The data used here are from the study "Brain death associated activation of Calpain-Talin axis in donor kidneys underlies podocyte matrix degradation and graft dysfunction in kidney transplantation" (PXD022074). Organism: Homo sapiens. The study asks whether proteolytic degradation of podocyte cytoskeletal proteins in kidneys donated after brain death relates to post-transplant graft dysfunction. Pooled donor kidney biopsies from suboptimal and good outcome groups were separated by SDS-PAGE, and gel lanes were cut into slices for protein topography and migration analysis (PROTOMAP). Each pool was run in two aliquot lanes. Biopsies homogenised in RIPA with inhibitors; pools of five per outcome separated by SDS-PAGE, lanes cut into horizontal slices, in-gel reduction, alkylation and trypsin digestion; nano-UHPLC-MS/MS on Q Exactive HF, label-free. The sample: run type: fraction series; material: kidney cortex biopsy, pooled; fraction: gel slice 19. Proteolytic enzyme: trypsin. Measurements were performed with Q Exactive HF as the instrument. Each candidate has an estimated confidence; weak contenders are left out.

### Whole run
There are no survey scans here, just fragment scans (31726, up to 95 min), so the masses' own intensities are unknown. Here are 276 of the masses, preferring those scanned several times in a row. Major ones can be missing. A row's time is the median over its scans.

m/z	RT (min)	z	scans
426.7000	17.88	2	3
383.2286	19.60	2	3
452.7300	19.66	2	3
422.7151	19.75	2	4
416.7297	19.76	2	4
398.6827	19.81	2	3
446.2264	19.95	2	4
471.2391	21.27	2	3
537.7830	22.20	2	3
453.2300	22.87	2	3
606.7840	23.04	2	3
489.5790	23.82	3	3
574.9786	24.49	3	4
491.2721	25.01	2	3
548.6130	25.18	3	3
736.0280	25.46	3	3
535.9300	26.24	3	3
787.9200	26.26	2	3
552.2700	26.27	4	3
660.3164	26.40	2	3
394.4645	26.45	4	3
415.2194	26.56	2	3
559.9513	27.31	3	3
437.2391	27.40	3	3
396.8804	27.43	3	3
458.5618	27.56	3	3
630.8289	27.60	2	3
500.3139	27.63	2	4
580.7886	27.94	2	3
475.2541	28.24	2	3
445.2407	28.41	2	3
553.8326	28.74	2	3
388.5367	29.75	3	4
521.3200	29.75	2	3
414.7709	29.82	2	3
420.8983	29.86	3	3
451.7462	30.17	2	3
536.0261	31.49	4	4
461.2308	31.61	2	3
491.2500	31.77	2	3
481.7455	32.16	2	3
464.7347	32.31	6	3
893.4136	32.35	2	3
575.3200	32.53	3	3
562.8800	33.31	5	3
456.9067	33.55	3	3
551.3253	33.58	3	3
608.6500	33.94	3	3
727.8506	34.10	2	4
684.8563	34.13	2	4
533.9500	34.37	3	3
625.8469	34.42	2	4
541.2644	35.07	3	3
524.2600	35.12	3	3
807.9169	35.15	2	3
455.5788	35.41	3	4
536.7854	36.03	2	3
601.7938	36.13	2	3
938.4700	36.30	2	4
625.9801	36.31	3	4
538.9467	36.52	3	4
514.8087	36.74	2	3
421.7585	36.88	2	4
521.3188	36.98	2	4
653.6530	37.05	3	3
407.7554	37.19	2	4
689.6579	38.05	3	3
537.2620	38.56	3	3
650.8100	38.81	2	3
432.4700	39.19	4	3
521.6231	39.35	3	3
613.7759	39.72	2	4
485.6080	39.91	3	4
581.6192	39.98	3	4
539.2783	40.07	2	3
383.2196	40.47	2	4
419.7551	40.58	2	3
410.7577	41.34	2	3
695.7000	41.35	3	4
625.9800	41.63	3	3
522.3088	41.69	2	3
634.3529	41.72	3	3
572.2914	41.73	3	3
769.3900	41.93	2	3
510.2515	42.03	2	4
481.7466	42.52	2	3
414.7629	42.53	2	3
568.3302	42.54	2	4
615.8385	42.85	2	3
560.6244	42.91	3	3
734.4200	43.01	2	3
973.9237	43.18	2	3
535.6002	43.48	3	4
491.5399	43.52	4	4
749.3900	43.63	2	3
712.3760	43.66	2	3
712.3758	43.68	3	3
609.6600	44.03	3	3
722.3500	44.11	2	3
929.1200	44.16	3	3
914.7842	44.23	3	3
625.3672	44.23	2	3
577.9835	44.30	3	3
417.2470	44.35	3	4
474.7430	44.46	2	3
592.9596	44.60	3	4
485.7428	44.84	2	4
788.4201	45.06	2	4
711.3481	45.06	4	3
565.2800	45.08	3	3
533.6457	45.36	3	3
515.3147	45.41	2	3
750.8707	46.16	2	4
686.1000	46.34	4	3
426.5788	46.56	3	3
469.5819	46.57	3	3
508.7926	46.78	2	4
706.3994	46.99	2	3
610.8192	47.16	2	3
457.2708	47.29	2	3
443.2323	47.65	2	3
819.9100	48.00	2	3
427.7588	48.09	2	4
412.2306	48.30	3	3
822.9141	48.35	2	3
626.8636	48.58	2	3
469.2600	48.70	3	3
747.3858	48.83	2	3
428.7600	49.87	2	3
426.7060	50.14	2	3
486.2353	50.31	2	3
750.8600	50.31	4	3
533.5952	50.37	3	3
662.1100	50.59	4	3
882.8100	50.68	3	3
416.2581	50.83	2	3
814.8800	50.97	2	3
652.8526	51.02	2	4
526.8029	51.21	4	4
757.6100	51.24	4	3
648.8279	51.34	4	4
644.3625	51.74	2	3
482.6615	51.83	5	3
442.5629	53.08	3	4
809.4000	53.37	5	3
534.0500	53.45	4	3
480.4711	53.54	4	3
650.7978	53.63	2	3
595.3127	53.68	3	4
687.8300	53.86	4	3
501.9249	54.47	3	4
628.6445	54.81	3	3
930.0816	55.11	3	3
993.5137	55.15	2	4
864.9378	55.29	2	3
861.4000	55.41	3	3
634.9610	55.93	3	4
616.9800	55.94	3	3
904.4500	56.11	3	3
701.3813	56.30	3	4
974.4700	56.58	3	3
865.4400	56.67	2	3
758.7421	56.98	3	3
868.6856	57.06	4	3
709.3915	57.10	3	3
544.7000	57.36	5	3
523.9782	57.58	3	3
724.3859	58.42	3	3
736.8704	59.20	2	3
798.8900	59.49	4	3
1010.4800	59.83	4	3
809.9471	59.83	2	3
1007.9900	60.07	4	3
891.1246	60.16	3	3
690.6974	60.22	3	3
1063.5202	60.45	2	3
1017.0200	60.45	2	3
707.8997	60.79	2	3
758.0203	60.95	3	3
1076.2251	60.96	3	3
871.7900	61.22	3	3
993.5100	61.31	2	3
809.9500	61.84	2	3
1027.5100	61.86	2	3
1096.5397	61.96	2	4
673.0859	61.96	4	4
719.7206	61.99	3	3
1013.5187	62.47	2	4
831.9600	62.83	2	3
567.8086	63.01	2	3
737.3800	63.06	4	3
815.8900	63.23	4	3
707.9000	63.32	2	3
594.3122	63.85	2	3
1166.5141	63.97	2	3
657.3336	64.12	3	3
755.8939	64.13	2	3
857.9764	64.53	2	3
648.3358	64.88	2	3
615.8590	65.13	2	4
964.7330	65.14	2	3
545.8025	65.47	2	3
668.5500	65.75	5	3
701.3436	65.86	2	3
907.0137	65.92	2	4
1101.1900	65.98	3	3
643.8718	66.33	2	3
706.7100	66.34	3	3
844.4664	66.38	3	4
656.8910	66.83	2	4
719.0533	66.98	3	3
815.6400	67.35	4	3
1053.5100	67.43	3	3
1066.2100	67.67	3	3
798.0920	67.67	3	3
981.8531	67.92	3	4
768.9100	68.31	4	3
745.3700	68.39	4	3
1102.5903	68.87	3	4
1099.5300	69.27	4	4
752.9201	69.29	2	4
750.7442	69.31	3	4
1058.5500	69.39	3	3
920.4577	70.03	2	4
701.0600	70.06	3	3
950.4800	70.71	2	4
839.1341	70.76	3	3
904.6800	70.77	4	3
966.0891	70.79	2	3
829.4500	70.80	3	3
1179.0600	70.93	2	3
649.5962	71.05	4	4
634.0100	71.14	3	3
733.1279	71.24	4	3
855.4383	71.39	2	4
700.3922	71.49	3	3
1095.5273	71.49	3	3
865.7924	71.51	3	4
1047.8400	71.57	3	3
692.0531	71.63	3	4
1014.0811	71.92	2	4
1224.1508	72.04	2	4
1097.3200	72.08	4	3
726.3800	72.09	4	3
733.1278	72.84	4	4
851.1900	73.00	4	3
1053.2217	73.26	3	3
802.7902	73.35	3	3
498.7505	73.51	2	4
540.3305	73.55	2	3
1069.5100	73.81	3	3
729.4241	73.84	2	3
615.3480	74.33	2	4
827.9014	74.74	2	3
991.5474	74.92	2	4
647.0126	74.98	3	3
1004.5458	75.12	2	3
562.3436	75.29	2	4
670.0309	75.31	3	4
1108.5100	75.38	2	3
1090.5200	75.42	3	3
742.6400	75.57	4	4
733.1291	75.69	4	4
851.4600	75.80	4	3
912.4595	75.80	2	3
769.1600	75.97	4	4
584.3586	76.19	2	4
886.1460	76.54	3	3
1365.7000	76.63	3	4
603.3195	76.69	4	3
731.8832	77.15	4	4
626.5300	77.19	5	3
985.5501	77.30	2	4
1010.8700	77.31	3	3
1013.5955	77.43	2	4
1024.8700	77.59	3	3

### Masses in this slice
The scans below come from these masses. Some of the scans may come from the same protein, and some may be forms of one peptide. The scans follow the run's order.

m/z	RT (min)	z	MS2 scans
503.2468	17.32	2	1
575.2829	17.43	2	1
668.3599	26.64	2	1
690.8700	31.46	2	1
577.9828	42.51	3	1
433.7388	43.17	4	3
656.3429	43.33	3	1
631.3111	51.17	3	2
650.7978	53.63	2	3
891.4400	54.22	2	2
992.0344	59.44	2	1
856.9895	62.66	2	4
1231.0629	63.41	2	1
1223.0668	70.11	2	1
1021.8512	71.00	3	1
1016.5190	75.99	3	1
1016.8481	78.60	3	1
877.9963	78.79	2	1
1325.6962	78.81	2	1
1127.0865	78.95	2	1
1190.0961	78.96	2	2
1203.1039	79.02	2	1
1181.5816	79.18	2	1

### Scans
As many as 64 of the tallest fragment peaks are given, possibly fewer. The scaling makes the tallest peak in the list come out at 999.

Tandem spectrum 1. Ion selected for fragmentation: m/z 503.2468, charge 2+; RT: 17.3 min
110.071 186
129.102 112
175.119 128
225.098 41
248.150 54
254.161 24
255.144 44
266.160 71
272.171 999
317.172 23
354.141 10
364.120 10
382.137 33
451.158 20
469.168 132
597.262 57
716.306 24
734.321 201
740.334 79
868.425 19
Fragment matches:
175.119 y1 +R
272.171 y2 +P
740.334 y6
868.425 y7 +K
266.160 b2 +HK
734.321 b6
254.161 y2-H2O
255.144 y2-NH3
248.150 b2-H2O
716.306 b6-H2O
225.098 internal-SH
354.141 internal-SHE
382.137 internal-HED
469.168 internal-SHED
110.071 immonium H
Proposed sequence: HKSHEDPR
Estimated confidence: 0.99

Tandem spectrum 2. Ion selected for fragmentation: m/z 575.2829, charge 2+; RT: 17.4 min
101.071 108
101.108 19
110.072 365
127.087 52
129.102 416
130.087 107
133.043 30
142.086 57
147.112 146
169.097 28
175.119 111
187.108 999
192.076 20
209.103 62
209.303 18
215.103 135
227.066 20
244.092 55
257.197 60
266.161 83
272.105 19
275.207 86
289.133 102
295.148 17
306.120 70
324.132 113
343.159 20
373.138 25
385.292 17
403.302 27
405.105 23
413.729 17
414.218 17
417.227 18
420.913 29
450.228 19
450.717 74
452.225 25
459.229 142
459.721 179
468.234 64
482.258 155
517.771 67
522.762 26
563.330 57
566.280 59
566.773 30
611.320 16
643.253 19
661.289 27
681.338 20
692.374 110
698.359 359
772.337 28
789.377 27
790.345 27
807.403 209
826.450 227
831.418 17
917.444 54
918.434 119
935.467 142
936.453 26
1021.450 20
Fragment matches:
147.112 y1 +K
275.207 y2 +K
403.302 y3 +K
563.330 y4 +C[Carbamidomethyl]
692.374 y5 +E
807.403 y6 +D
935.467 y7 +Q
468.234 y7++
517.771 y8++ +V
215.103 b2 +DV
343.159 b3 +Q
129.102 y1-H2O
130.087 y1-NH3
257.197 y2-H2O
385.292 y3-H2O
917.444 y7-H2O
918.434 y7-NH3
459.229 y7-H2O++
459.721 y7-NH3++
187.108 a2
566.280 prec-H2O++
566.773 prec-NH3++
244.092 internal-QD
289.133 internal-C[Carbamidomethyl]K
405.105 internal-DEC[Carbamidomethyl]
417.227 internal-C[Carbamidomethyl]KK
101.071 immonium Q
101.108 immonium K
133.043 immonium C(cam)
Proposed sequence: DVQDEC[Carbamidomethyl]KKK
Estimated confidence: 0.99

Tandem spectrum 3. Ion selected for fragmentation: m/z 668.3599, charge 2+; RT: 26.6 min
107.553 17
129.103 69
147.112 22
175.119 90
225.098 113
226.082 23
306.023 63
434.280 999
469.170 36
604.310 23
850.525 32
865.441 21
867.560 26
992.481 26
Fragment matches:
175.119 y1 +R
867.560 y8
434.280 y8++
225.098 b2 +SH
469.170 b4 +ED
850.525 y8-NH3
Proposed sequence: SHEDPRVVAAVR
Estimated confidence: 0.90

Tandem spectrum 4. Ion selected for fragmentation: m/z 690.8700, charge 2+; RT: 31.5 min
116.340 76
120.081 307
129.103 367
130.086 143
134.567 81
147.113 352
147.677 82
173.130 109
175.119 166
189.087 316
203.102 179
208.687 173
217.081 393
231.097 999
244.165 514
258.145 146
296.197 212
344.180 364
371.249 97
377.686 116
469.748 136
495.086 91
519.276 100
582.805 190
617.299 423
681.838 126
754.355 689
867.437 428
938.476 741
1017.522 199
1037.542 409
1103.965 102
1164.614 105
Fragment matches:
175.119 y1 +R
617.299 y5
754.355 y6 +H
377.686 y6++
867.437 y7 +L
938.476 y8 +A
469.748 y8++
1037.542 y9 +V
519.276 y9++
231.097 b2 +TE
344.180 b3 +I
203.102 a2
Proposed sequence: TEIVALHAQQDR
Estimated confidence: 0.90

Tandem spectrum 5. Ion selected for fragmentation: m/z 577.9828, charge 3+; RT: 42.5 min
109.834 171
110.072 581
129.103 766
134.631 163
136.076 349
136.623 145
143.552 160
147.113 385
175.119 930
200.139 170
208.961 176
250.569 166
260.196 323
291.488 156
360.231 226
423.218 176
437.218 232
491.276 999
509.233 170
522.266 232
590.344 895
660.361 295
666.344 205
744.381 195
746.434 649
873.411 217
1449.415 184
Fragment matches:
175.119 y1 +R
360.231 y3 +GK
491.276 y4 +M
590.344 y5 +V
746.434 y7 +GV
744.381 b6
873.411 b7 +E
437.218 b7++
522.266 b9++ +LG
200.139 a2
509.233 internal-HELE
110.072 immonium H
Proposed sequence: NLHHELELGVVMGKR
Estimated confidence: 0.99

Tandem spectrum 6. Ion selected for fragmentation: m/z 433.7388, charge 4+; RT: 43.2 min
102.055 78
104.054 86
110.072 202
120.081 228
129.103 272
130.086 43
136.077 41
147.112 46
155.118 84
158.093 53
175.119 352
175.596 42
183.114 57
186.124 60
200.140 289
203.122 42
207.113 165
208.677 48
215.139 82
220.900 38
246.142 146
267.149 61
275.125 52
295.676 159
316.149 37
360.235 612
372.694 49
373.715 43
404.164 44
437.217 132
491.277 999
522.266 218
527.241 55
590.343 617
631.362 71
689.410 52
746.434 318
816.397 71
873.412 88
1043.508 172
The same neutral mass as scan 5, at another charge. Shared peaks include that scan's b7, b7++, b9++, y1, y3, y4, y5 and y7.
Fragment matches:
175.119 y1 +R
360.235 y3 +GK
491.277 y4 +M
246.142 y4++
590.343 y5 +V
295.676 y5++
689.410 y6 +V
746.434 y7 +G
373.715 y7++
316.149 b5++
372.694 b6++ +L
873.412 b7 +E
437.217 b7++
1043.508 b9 +LG
522.266 b9++
158.093 y1-NH3
200.140 a2
186.124 internal-GK
275.125 internal-HH
404.164 internal-HHE
102.055 immonium E
104.054 immonium M
110.072 immonium H
Proposed sequence: NLHHELELGVVMGKR
Estimated confidence: 0.99

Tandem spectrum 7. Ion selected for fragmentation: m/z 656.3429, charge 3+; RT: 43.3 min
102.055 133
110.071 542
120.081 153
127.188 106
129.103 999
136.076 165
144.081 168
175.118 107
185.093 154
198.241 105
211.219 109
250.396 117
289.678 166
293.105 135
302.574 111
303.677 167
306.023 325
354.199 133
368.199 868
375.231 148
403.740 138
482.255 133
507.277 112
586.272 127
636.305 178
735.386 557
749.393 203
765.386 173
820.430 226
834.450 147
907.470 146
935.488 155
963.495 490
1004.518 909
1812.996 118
Fragment matches:
175.118 y1 +R
507.277 y4 +QGF
636.305 y5 +E
749.393 y6 +L
820.430 y7 +A
907.470 y8 +S
1004.518 y9 +P
303.677 b6++
735.386 b7 +E
368.199 b7++
834.450 b8 +V
963.495 b9 +E
482.255 b9++
185.093 internal-PS
102.055 immonium E
110.071 immonium H
120.081 immonium F
Proposed sequence: ARAHGLEVEPSALEQGFR
Estimated confidence: 0.99

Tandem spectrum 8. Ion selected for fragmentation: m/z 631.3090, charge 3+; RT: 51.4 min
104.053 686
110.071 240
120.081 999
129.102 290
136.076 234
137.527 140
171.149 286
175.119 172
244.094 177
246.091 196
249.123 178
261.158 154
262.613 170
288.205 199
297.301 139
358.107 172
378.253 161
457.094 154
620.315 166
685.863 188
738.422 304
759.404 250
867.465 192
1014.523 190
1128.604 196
Fragment matches:
175.119 y1 +R
288.205 y2 +L
738.422 y6
867.465 y7 +E
1128.604 y9 +NF
685.863 y11++ +LE
759.404 y12++ +F
246.091 b2 +MN
620.315 y10-H2O++
358.107 b3-NH3
244.094 internal-NE
261.158 internal-FL
104.053 immonium M
110.071 immonium H
120.081 immonium F
Proposed sequence: MNEFLENFEKNAHLR
Estimated confidence: 0.99

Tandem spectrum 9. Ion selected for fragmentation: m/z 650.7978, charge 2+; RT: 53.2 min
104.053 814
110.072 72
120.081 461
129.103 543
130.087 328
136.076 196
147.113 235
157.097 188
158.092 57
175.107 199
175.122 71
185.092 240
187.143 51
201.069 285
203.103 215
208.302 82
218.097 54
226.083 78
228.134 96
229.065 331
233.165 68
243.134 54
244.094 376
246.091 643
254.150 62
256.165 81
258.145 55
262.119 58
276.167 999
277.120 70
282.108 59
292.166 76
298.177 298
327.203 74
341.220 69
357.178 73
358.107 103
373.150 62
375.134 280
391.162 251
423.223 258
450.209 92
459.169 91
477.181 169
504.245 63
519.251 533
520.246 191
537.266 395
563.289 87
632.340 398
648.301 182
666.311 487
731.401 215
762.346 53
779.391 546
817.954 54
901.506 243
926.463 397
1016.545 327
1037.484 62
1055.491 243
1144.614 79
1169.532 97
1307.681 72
Fragment matches:
147.113 y1 +K
423.223 y3 +FE
537.266 y4 +N
666.311 y5 +E
779.391 y6 +L
926.463 y7 +F
1055.491 y8 +E
1169.532 y9 +N
246.091 b2 +MN
375.134 b3 +E
129.103 y1-H2O
130.087 y1-NH3
258.145 y2-H2O
519.251 y4-H2O
520.246 y4-NH3
648.301 y5-H2O
1037.484 y8-H2O
229.065 b2-NH3
358.107 b3-NH3
218.097 a2
226.083 internal-NE-H2O
243.134 internal-LE
244.094 internal-NE
262.119 internal-NF
277.120 internal-EF
357.178 internal-LEN
373.150 internal-NEF-H2O
391.162 internal-NEF
504.245 internal-NEFL
104.053 immonium M
120.081 immonium F
Proposed sequence: MNEFLENFEK
Estimated confidence: 0.99

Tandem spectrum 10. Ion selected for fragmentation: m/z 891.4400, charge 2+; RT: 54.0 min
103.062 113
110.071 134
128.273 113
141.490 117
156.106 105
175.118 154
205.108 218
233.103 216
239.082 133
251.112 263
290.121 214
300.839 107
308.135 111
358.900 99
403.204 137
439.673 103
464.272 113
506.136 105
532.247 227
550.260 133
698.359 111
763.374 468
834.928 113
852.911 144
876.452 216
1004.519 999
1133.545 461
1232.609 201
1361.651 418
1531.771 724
Fragment matches:
175.118 y1 +R
1004.519 y9
1133.545 y10 +E
1232.609 y11 +V
1361.651 y12 +E
1531.771 y14 +GL
834.928 y15++ +H
251.112 b2 +[Acetyl]-AH
308.135 b3 +G
550.260 b5 +LE
233.103 b2-H2O
290.121 b3-H2O
403.204 b4-H2O
532.247 b5-H2O
110.071 immonium H
Proposed sequence: [Acetyl]-AHGLEVEPSALEQGFR
Estimated confidence: 0.80

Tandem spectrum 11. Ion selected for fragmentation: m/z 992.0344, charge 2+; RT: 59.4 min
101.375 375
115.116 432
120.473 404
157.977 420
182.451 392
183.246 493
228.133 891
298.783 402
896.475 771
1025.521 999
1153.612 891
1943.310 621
Fragment matches:
896.475 y8
1025.521 y9 +E
1153.612 y10 +K
228.133 b2 +LN
Proposed sequence: LNLGGDFIKESTATTFLR
Estimated confidence: 0.60

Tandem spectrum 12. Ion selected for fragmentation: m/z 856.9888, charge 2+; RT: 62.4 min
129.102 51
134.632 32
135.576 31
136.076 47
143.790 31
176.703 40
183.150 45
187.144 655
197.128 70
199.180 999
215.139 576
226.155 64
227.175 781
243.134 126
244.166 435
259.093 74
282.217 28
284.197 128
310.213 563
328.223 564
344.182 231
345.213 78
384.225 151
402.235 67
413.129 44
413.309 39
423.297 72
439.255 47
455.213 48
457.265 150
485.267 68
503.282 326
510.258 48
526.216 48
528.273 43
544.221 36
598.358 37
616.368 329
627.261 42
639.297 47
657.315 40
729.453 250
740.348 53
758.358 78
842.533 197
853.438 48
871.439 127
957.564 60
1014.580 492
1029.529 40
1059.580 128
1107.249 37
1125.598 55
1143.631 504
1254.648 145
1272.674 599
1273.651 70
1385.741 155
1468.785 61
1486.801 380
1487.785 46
Fragment matches:
244.166 y2 +PK
345.213 y3 +T
402.235 y4 +G
503.282 y5 +T
616.368 y6 +L
729.453 y7 +I
842.533 y8 +I
957.564 y9 +D
1014.580 y10 +G
1143.631 y11 +E
1272.674 y12 +E
1385.741 y13 +L
1486.801 y14 +T
227.175 b2 +II
328.223 b3 +T
871.439 b8
129.102 y1-H2O
226.155 y2-H2O
384.225 y4-H2O
485.267 y5-H2O
598.358 y6-H2O
1254.648 y12-H2O
1468.785 y14-H2O
310.213 b3-H2O
423.297 b4-H2O
853.438 b8-H2O
199.180 a2
187.144 internal-IT-CO
197.128 internal-IT-H2O
215.139 internal-IT
243.134 internal-LE
259.093 internal-EE
344.182 internal-TLE
457.265 internal-ITLE
Proposed sequence: IITLEEGDIILTGTPK
Estimated confidence: 0.99

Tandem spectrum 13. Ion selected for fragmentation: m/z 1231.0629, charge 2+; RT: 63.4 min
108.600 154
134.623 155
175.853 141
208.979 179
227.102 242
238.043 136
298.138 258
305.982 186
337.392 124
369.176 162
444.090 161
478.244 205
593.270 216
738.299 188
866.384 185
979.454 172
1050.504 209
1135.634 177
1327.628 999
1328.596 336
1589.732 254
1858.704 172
Fragment matches:
478.244 y4
593.270 y5 +D
866.384 y7 +C[Carbamidomethyl]L
979.454 y8 +L
1050.504 y9 +A
1327.628 y12 +GGY
1589.732 y14 +YV
227.102 internal-PE
298.138 internal-PEA
369.176 internal-PEAA
Proposed sequence: AVPEAAAM[Oxidation]DYVGGYALC[Carbamidomethyl]LDMTAR
Estimated confidence: 0.90

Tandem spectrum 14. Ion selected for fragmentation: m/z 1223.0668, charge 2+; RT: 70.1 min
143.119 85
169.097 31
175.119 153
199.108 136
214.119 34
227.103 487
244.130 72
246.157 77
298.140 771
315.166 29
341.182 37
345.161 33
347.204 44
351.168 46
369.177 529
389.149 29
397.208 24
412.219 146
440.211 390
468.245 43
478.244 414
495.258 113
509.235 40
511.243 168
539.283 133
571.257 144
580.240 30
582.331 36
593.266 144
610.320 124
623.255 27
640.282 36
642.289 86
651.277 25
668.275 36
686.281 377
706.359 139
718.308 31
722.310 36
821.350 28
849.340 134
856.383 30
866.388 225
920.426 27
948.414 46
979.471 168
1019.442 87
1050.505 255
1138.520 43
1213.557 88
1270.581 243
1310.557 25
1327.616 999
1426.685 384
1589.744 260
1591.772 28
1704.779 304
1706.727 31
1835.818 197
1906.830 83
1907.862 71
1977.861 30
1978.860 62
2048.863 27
Relative to scan 13, the neutral mass is about 15.99 Da lighter. Shared peaks include scan 13's y4, y5, y7, y8, y9, y12 and y14.
Fragment matches:
175.119 y1 +R
246.157 y2 +A
347.204 y3 +T
478.244 y4 +M
593.266 y5 +D
706.359 y6 +L
866.388 y7 +C[Carbamidomethyl]
979.471 y8 +L
1050.505 y9 +A
1213.557 y10 +Y
1270.581 y11 +G
1327.616 y12 +G
1426.685 y13 +V
1589.744 y14 +Y
1704.779 y15 +D
1835.818 y16 +M
1906.830 y17 +A
397.208 b4
468.245 b5 +A
539.283 b6 +A
610.320 b7 +A
856.383 b9 +MD
1019.442 b10 +Y
143.119 a2
199.108 internal-PE-CO
214.119 internal-AAA
227.103 internal-PE
298.140 internal-PEA
345.161 internal-ALC[Carbamidomethyl]
369.177 internal-PEAA
389.149 internal-C[Carbamidomethyl]LD
440.211 internal-PEAAA
571.257 internal-PEAAAM
Proposed sequence: AVPEAAAMDYVGGYALC[Carbamidomethyl]LDMTAR
Estimated confidence: 0.99

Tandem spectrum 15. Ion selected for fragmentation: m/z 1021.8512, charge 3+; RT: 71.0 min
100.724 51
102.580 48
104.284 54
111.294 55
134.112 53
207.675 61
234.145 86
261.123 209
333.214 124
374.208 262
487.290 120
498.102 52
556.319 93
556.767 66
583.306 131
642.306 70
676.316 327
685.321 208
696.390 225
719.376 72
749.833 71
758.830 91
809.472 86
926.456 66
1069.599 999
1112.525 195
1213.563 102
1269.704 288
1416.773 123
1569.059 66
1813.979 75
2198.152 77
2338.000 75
Fragment matches:
234.145 y2 +SK
333.214 y3 +V
583.306 y5 +SY
696.390 y6 +I
809.472 y7 +I
1069.599 y9 +PY
1269.704 y11 +SI
1416.773 y12 +F
926.456 b8
1112.525 b10 +GE
556.767 b10++
1213.563 b11 +T
642.306 b12-NH3++
685.321 b13-H2O++
758.830 b14-H2O++
261.123 internal-M[Oxidation]I
374.208 internal-IPY
487.290 internal-IPYI
Proposed sequence: VNGELRQEGETSSM[Oxidation]IFSIPYIISYVSK
Estimated confidence: 0.90

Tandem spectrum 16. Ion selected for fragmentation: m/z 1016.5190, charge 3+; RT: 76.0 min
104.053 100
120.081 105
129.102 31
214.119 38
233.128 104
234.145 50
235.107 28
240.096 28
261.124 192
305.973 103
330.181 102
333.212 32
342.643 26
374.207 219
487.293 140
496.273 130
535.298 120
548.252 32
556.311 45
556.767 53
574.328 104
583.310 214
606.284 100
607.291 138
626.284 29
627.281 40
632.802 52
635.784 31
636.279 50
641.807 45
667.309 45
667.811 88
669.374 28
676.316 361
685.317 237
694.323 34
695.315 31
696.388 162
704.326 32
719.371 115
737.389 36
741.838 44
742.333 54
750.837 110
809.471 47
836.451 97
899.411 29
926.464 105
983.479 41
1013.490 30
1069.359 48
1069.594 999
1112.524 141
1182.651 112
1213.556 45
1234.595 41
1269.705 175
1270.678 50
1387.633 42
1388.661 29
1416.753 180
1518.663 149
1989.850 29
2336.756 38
Relative to scan 15, this peptide measures about 16.00 Da lighter. Shared peaks include that scan's y2, y3, y5, y6, y7, y9, y11 and y12.
Fragment matches:
234.145 y2 +SK
333.212 y3 +V
496.273 y4 +Y
583.310 y5 +S
696.388 y6 +I
809.471 y7 +I
1069.594 y9 +PY
535.298 y9++
1182.651 y10 +I
1269.705 y11 +S
1416.753 y12 +F
214.119 b2 +VN
669.374 b6
926.464 b8 +QE
983.479 b9 +G
1112.524 b10 +E
556.767 b10++
1213.556 b11 +T
607.291 b11++
1387.633 b13 +SS
694.323 b13++
1518.663 b14 +M
129.102 y1-H2O
548.252 b10-NH3++
641.807 b12-H2O++
685.317 b13-H2O++
750.837 b14-H2O++
233.128 internal-PY-CO
235.107 internal-FS
261.124 internal-PY
374.207 internal-IPY
487.293 internal-IPYI
104.053 immonium M
120.081 immonium F
Proposed sequence: VNGELRQEGETSSMIFSIPYIISYVSK
Estimated confidence: 0.99

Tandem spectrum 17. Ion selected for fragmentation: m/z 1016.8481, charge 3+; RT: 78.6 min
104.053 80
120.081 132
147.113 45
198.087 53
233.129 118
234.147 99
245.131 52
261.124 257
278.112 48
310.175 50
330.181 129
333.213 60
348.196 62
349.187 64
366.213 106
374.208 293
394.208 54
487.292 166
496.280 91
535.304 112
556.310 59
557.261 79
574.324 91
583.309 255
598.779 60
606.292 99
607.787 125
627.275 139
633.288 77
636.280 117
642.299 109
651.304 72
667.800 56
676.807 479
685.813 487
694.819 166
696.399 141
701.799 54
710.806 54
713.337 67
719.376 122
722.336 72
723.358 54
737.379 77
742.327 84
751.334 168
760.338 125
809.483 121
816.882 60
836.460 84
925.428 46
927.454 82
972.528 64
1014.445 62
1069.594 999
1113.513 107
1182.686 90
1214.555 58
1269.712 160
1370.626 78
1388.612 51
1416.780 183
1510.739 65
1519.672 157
Against scan 16, this peptide measures about 0.99 Da heavier. Recurring here: scan 16's y4, y5, y6, y7, y9, y9++, y11 and y12. Moved by the same mass, divided by the ion's charge: scan 16's b8 to 927.454, b10 to 1113.513, b10++ to 557.261, b11 to 1214.555, b11++ to 607.787.
Fragment matches:
147.113 y1 +K
234.147 y2 +S
333.213 y3 +V
496.280 y4 +Y
583.309 y5 +S
696.399 y6 +I
809.483 y7 +I
972.528 y8 +Y
1069.594 y9 +P
535.304 y9++
1182.686 y10 +I
1269.712 y11 +S
1416.780 y12 +F
927.454 b8
1113.513 b10 +GE
557.261 b10++
1214.555 b11 +T
607.787 b11++
651.304 b12++ +S
1388.612 b13 +S
694.819 b13++
1519.672 b14 +M
760.338 b14++
816.882 b15++ +I
598.779 b11-H2O++
642.299 b12-H2O++
1370.626 b13-H2O
685.813 b13-H2O++
751.334 b14-H2O++
925.428 b17-NH3++
233.129 internal-PY-CO
245.131 internal-MI
261.124 internal-PY
374.208 internal-IPY
487.292 internal-IPYI
574.324 internal-PYIIS
104.053 immonium M
120.081 immonium F
Proposed sequence: VN[Deamidated]GELRQEGETSSMIFSIPYIISYVSK
Estimated confidence: 0.95

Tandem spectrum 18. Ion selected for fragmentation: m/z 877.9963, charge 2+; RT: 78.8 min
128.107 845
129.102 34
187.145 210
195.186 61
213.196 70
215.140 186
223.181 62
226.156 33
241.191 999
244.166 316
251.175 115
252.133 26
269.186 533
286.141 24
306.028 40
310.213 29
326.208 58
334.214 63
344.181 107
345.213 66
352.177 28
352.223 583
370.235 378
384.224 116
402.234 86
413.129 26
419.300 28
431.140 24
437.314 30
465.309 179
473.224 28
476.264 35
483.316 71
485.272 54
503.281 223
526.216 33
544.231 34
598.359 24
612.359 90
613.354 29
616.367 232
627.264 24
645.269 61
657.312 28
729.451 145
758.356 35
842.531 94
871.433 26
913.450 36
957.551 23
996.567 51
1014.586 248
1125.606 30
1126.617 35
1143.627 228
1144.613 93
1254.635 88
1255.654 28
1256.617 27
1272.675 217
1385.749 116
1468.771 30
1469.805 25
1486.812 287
Relative to scan 12, the neutral mass is about 42.02 Da heavier. Shared peaks include that scan's y7, y8, y9, y10, y11, y12, y13 and y14. Shifted by that mass: that scan's b2 to 269.186, b3 to 370.235, b8 to 913.450.
Fragment matches:
244.166 y2 +PK
345.213 y3 +T
402.234 y4 +G
503.281 y5 +T
616.367 y6 +L
729.451 y7 +I
842.531 y8 +I
957.551 y9 +D
1014.586 y10 +G
1143.627 y11 +E
1272.675 y12 +E
1385.749 y13 +L
1486.812 y14 +T
269.186 b2 +[Acetyl]-II
370.235 b3 +T
483.316 b4 +L
612.359 b5 +E
913.450 b8 +EGD
129.102 y1-H2O
226.156 y2-H2O
384.224 y4-H2O
485.272 y5-H2O
598.359 y6-H2O
996.567 y10-H2O
1125.606 y11-H2O
1126.617 y11-NH3
1255.654 y12-NH3
1468.771 y14-H2O
251.175 b2-H2O
352.223 b3-H2O
465.309 b4-H2O
128.107 a1
241.191 a2
187.145 internal-IT-CO
215.140 internal-IT
286.141 internal-GDI
344.181 internal-TLE
431.140 internal-EEGD
473.224 internal-TLEE
Proposed sequence: [Acetyl]-IITLEEGDIILTGTPK
Estimated confidence: 0.85

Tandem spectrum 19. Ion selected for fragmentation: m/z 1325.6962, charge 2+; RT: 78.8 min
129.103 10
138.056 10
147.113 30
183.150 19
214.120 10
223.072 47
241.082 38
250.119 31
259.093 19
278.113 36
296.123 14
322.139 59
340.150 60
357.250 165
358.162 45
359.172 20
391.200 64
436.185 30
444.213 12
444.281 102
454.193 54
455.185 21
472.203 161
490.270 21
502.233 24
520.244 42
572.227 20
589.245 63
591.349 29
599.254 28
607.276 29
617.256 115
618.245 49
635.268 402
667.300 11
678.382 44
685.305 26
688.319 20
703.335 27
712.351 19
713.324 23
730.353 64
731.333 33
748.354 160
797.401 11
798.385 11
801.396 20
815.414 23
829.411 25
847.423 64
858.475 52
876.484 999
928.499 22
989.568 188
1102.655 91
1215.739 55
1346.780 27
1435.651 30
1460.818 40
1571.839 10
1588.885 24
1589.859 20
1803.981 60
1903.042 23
Fragment matches:
147.113 y1 +K
357.250 y3 +PL
444.281 y4 +S
591.349 y5 +F
678.382 y6 +S
876.484 y8 +PT
989.568 y9 +I
1102.655 y10 +L
1215.739 y11 +L
1346.780 y12 +M
1460.818 y13 +N
1588.885 y14 +Q
1803.981 y16 +SQ
1903.042 y17 +V
259.093 b2 +[Acetyl]-ES
358.162 b3 +V
472.203 b4 +N
635.268 b5 +Y
748.354 b6 +L
847.423 b7 +V
1435.651 b12
129.103 y1-H2O
858.475 y8-H2O
1571.839 y14-NH3
241.082 b2-H2O
340.150 b3-H2O
454.193 b4-H2O
617.256 b5-H2O
618.245 b5-NH3
731.333 b6-NH3
829.411 b7-H2O
444.213 a4
607.276 a5
214.120 internal-VN
250.119 internal-NY-CO
278.113 internal-NY
322.139 internal-SFS
391.200 internal-NYL
490.270 internal-VNYL
520.244 internal-PTSFS
Proposed sequence: [Acetyl]-ESVNYLVSQQNMLLIPTSFSPLK
Estimated confidence: 0.85

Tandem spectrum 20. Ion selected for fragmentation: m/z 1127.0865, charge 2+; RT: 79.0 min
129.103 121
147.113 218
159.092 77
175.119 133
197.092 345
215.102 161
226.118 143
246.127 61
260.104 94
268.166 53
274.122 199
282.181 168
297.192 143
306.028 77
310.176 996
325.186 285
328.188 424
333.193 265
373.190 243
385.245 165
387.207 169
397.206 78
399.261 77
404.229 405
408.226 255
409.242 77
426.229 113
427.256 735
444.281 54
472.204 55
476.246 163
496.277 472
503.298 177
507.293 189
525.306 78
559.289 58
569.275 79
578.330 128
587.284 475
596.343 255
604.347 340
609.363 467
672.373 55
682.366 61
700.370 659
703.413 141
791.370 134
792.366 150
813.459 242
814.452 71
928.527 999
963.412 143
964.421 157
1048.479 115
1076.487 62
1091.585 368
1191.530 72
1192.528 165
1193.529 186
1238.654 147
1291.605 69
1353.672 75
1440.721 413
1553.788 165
Fragment matches:
147.113 y1 +K
333.193 y2 +W
404.229 y3 +A
503.298 y4 +V
604.347 y5 +T
703.413 y6 +V
928.527 y9 +PGA
1091.585 y10 +Y
1238.654 y11 +F
1353.672 y12 +D
1440.721 y13 +S
1553.788 y14 +I
215.102 b2 +[Acetyl]-AT
328.188 b3 +L
427.256 b4 +V
587.284 b5 +C[Carbamidomethyl]
700.370 b6 +L
813.459 b7 +I
129.103 y1-H2O
387.207 y3-NH3
814.452 y8-NH3
197.092 b2-H2O
310.176 b3-H2O
409.242 b4-H2O
569.275 b5-H2O
682.366 b6-H2O
399.261 a4
559.289 a5
672.373 a6
226.118 internal-PGA
246.127 internal-C[Carbamidomethyl]L-CO
274.122 internal-C[Carbamidomethyl]L
325.186 internal-PGAV
373.190 internal-LVC[Carbamidomethyl]
525.306 internal-PGAVTV
159.092 immonium W
Proposed sequence: [Acetyl]-ATLVC[Carbamidomethyl]LISDFYPGAVTVAWK
Estimated confidence: 0.85

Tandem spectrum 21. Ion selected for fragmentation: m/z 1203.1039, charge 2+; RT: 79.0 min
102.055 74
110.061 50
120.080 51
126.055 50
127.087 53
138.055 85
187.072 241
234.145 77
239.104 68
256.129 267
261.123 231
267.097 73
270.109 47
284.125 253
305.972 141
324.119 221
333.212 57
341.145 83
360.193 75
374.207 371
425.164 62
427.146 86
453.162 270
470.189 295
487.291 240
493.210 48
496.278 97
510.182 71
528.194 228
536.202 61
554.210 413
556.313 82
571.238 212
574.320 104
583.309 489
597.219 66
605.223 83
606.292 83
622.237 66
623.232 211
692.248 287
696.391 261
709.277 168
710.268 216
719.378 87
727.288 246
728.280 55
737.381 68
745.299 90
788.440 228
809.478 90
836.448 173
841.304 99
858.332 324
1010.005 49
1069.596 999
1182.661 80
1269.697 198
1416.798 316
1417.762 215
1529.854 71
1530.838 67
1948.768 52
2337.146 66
Against scan 16, this peptide measures about 642.34 Da lighter. The peaks in common include that scan's y3, y4, y5, y6, y7, y9, y10 and y11. Moved by the same mass: scan 16's b8 to 284.125 (b2 here), b9 to 341.145 (b3 here), b10 to 470.189 (b4 here), b13 to 745.299 (b7 here).
Fragment matches:
234.145 y2 +SK
333.212 y3 +V
496.278 y4 +Y
583.309 y5 +S
696.391 y6 +I
809.478 y7 +I
1069.596 y9 +PY
1182.661 y10 +I
1269.697 y11 +S
1416.798 y12 +F
1529.854 y13 +I
284.125 b2 +[Delta:H(2)C(2)]-QE
341.145 b3 +G
470.189 b4 +E
571.238 b5 +T
745.299 b7 +SS
267.097 b2-NH3
324.119 b3-NH3
453.162 b4-NH3
554.210 b5-NH3
727.288 b7-H2O
728.280 b7-NH3
858.332 b8-H2O
127.087 a1
256.129 a2
187.072 internal-EG
261.123 internal-PY
374.207 internal-IPY
487.291 internal-IPYI
574.320 internal-PYIIS
102.055 immonium E
120.080 immonium F
Proposed sequence: [Delta:H(2)C(2)]-QEGETSSMIFSIPYIISYVSK
Estimated confidence: 0.85

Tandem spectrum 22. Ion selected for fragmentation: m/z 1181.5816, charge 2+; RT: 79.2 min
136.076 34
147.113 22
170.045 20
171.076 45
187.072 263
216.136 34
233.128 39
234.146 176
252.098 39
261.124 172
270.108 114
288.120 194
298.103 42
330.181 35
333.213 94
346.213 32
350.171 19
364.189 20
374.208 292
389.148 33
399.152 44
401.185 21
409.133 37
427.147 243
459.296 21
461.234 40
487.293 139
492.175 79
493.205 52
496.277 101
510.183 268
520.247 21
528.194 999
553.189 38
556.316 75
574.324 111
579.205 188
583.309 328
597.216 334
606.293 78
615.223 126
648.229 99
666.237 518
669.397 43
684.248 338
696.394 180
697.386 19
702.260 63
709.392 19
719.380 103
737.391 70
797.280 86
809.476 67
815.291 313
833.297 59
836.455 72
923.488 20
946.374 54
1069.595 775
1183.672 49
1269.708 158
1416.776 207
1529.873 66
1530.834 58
Compared with scan 21, this peptide measures about 43.04 Da lighter. Shared peaks include that scan's y4, y5, y6, y7, y9, y11, y12 and y13. Moved by the same mass: scan 21's b3 to 298.103, b4 to 427.147, b5 to 528.194, b7 to 702.260.
Fragment matches:
147.113 y1 +K
234.146 y2 +S
333.213 y3 +V
496.277 y4 +Y
583.309 y5 +S
696.394 y6 +I
809.476 y7 +I
1069.595 y9 +PY
1269.708 y11 +SI
1416.776 y12 +F
1529.873 y13 +I
298.103 b3 +[Gln->pyro-Glu]-QEG
427.147 b4 +E
528.194 b5 +T
615.223 b6 +S
702.260 b7 +S
833.297 b8 +M
946.374 b9 +I
216.136 y2-H2O
409.133 b4-H2O
510.183 b5-H2O
597.216 b6-H2O
684.248 b7-H2O
815.291 b8-H2O
270.108 a3
399.152 a4
187.072 internal-EG
233.128 internal-PY-CO
261.124 internal-PY
288.120 internal-GET
350.171 internal-SYV
364.189 internal-ISY
374.208 internal-IPY
487.293 internal-IPYI
574.324 internal-PYIIS
737.391 internal-PYIISY
136.076 immonium Y
Proposed sequence: [Gln->pyro-Glu]-QEGETSSMIFSIPYIISYVSK
Estimated confidence: 0.99

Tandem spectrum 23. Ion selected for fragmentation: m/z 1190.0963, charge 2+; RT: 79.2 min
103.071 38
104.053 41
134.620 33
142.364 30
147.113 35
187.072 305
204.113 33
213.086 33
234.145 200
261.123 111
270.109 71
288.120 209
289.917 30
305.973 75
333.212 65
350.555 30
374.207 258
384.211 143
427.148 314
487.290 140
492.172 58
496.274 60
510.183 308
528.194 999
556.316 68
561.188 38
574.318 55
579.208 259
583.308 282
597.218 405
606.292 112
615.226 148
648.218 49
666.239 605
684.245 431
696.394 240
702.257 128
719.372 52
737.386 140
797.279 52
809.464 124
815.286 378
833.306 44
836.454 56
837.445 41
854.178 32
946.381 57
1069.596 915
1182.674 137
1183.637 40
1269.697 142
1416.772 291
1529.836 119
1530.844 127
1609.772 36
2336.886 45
Against scan 22, this peptide measures about 17.03 Da heavier. Shared peaks include that scan's y3, y4, y5, y6, y7, y9, y11 and y12.
Fragment matches:
147.113 y1 +K
234.145 y2 +S
333.212 y3 +V
496.274 y4 +Y
583.308 y5 +S
696.394 y6 +I
809.464 y7 +I
1069.596 y9 +PY
1182.674 y10 +I
1269.697 y11 +S
1416.772 y12 +F
1529.836 y13 +I
427.148 b4-NH3
528.194 b5-NH3
615.226 b6-NH3
702.257 b7-NH3
833.306 b8-NH3
946.381 b9-NH3
187.072 internal-EG
261.123 internal-PY
270.109 internal-GET-H2O
288.120 internal-GET
374.207 internal-IPY
487.290 internal-IPYI
574.318 internal-PYIIS
737.386 internal-PYIISY
104.053 immonium M
1530.844 y13 iso1
Proposed sequence: QEGETSSMIFSIPYIISYVSK
Estimated confidence: 0.99

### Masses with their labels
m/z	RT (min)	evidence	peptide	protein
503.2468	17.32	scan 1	HKSHEDPR	NIPSNAP3A (or a close relative)
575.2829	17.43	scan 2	DVQDEC[Carbamidomethyl]KKK	FAHD1
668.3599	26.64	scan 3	SHEDPRVVAAVR	NIPSNAP3A (or a close relative)
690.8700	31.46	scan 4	TEIVALHAQQDR	MCUR1
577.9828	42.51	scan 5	NLHHELELGVVMGKR	FAHD1
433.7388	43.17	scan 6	NLHHELELGVVMGKR	FAHD1
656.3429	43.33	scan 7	ARAHGLEVEPSALEQGFR	HDHD3
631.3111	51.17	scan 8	MNEFLENFEKNAHLR	NIPSNAP3A
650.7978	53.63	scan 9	MNEFLENFEK	NIPSNAP3A
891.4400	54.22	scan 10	[Acetyl]-AHGLEVEPSALEQGFR (uncertain)	HDHD3, if the peptide is right
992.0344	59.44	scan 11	LNLGGDFIKESTATTFLR (uncertain)	YIPF4, if the peptide is right
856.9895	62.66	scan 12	IITLEEGDIILTGTPK	FAHD1
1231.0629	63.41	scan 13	AVPEAAAM[Oxidation]DYVGGYALC[Carbamidomethyl]LDMTAR	FAHD1
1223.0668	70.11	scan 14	AVPEAAAMDYVGGYALC[Carbamidomethyl]LDMTAR	FAHD1
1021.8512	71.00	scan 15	VNGELRQEGETSSM[Oxidation]IFSIPYIISYVSK	FAHD1
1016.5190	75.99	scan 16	VNGELRQEGETSSMIFSIPYIISYVSK	FAHD1
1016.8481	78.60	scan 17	VN[Deamidated]GELRQEGETSSMIFSIPYIISYVSK	FAHD1
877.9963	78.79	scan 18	[Acetyl]-IITLEEGDIILTGTPK	FAHD1
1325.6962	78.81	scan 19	[Acetyl]-ESVNYLVSQQNMLLIPTSFSPLK	NIPSNAP3A
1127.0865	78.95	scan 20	[Acetyl]-ATLVC[Carbamidomethyl]LISDFYPGAVTVAWK	Immunoglobulin lambda-1 light chain (P0DOX8) (or a close relative)
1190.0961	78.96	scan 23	QEGETSSMIFSIPYIISYVSK	FAHD1
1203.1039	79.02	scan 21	[Delta:H(2)C(2)]-QEGETSSMIFSIPYIISYVSK	FAHD1
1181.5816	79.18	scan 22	[Gln->pyro-Glu]-QEGETSSMIFSIPYIISYVSK	FAHD1

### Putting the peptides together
- Scans 1, 3, 8, 9 and 19: 5 peptides of Protein NipSnap homolog 3A (NIPSNAP3A, Q9UFN0). These scans cover residues 49-63 and 211-247 of its 247 residues. 2 of the peptides could also come from a close relative.
- Scans 2, 5, 6, 12, 13, 14, 15, 16, 17, 18, 21, 22 and 23: 6 peptides of Oxaloacetate tautomerase FAHD1, mitochondrial (FAHD1, Q6P587). These scans cover residues 64-78, 81-112 and 149-191 of its 221 residues.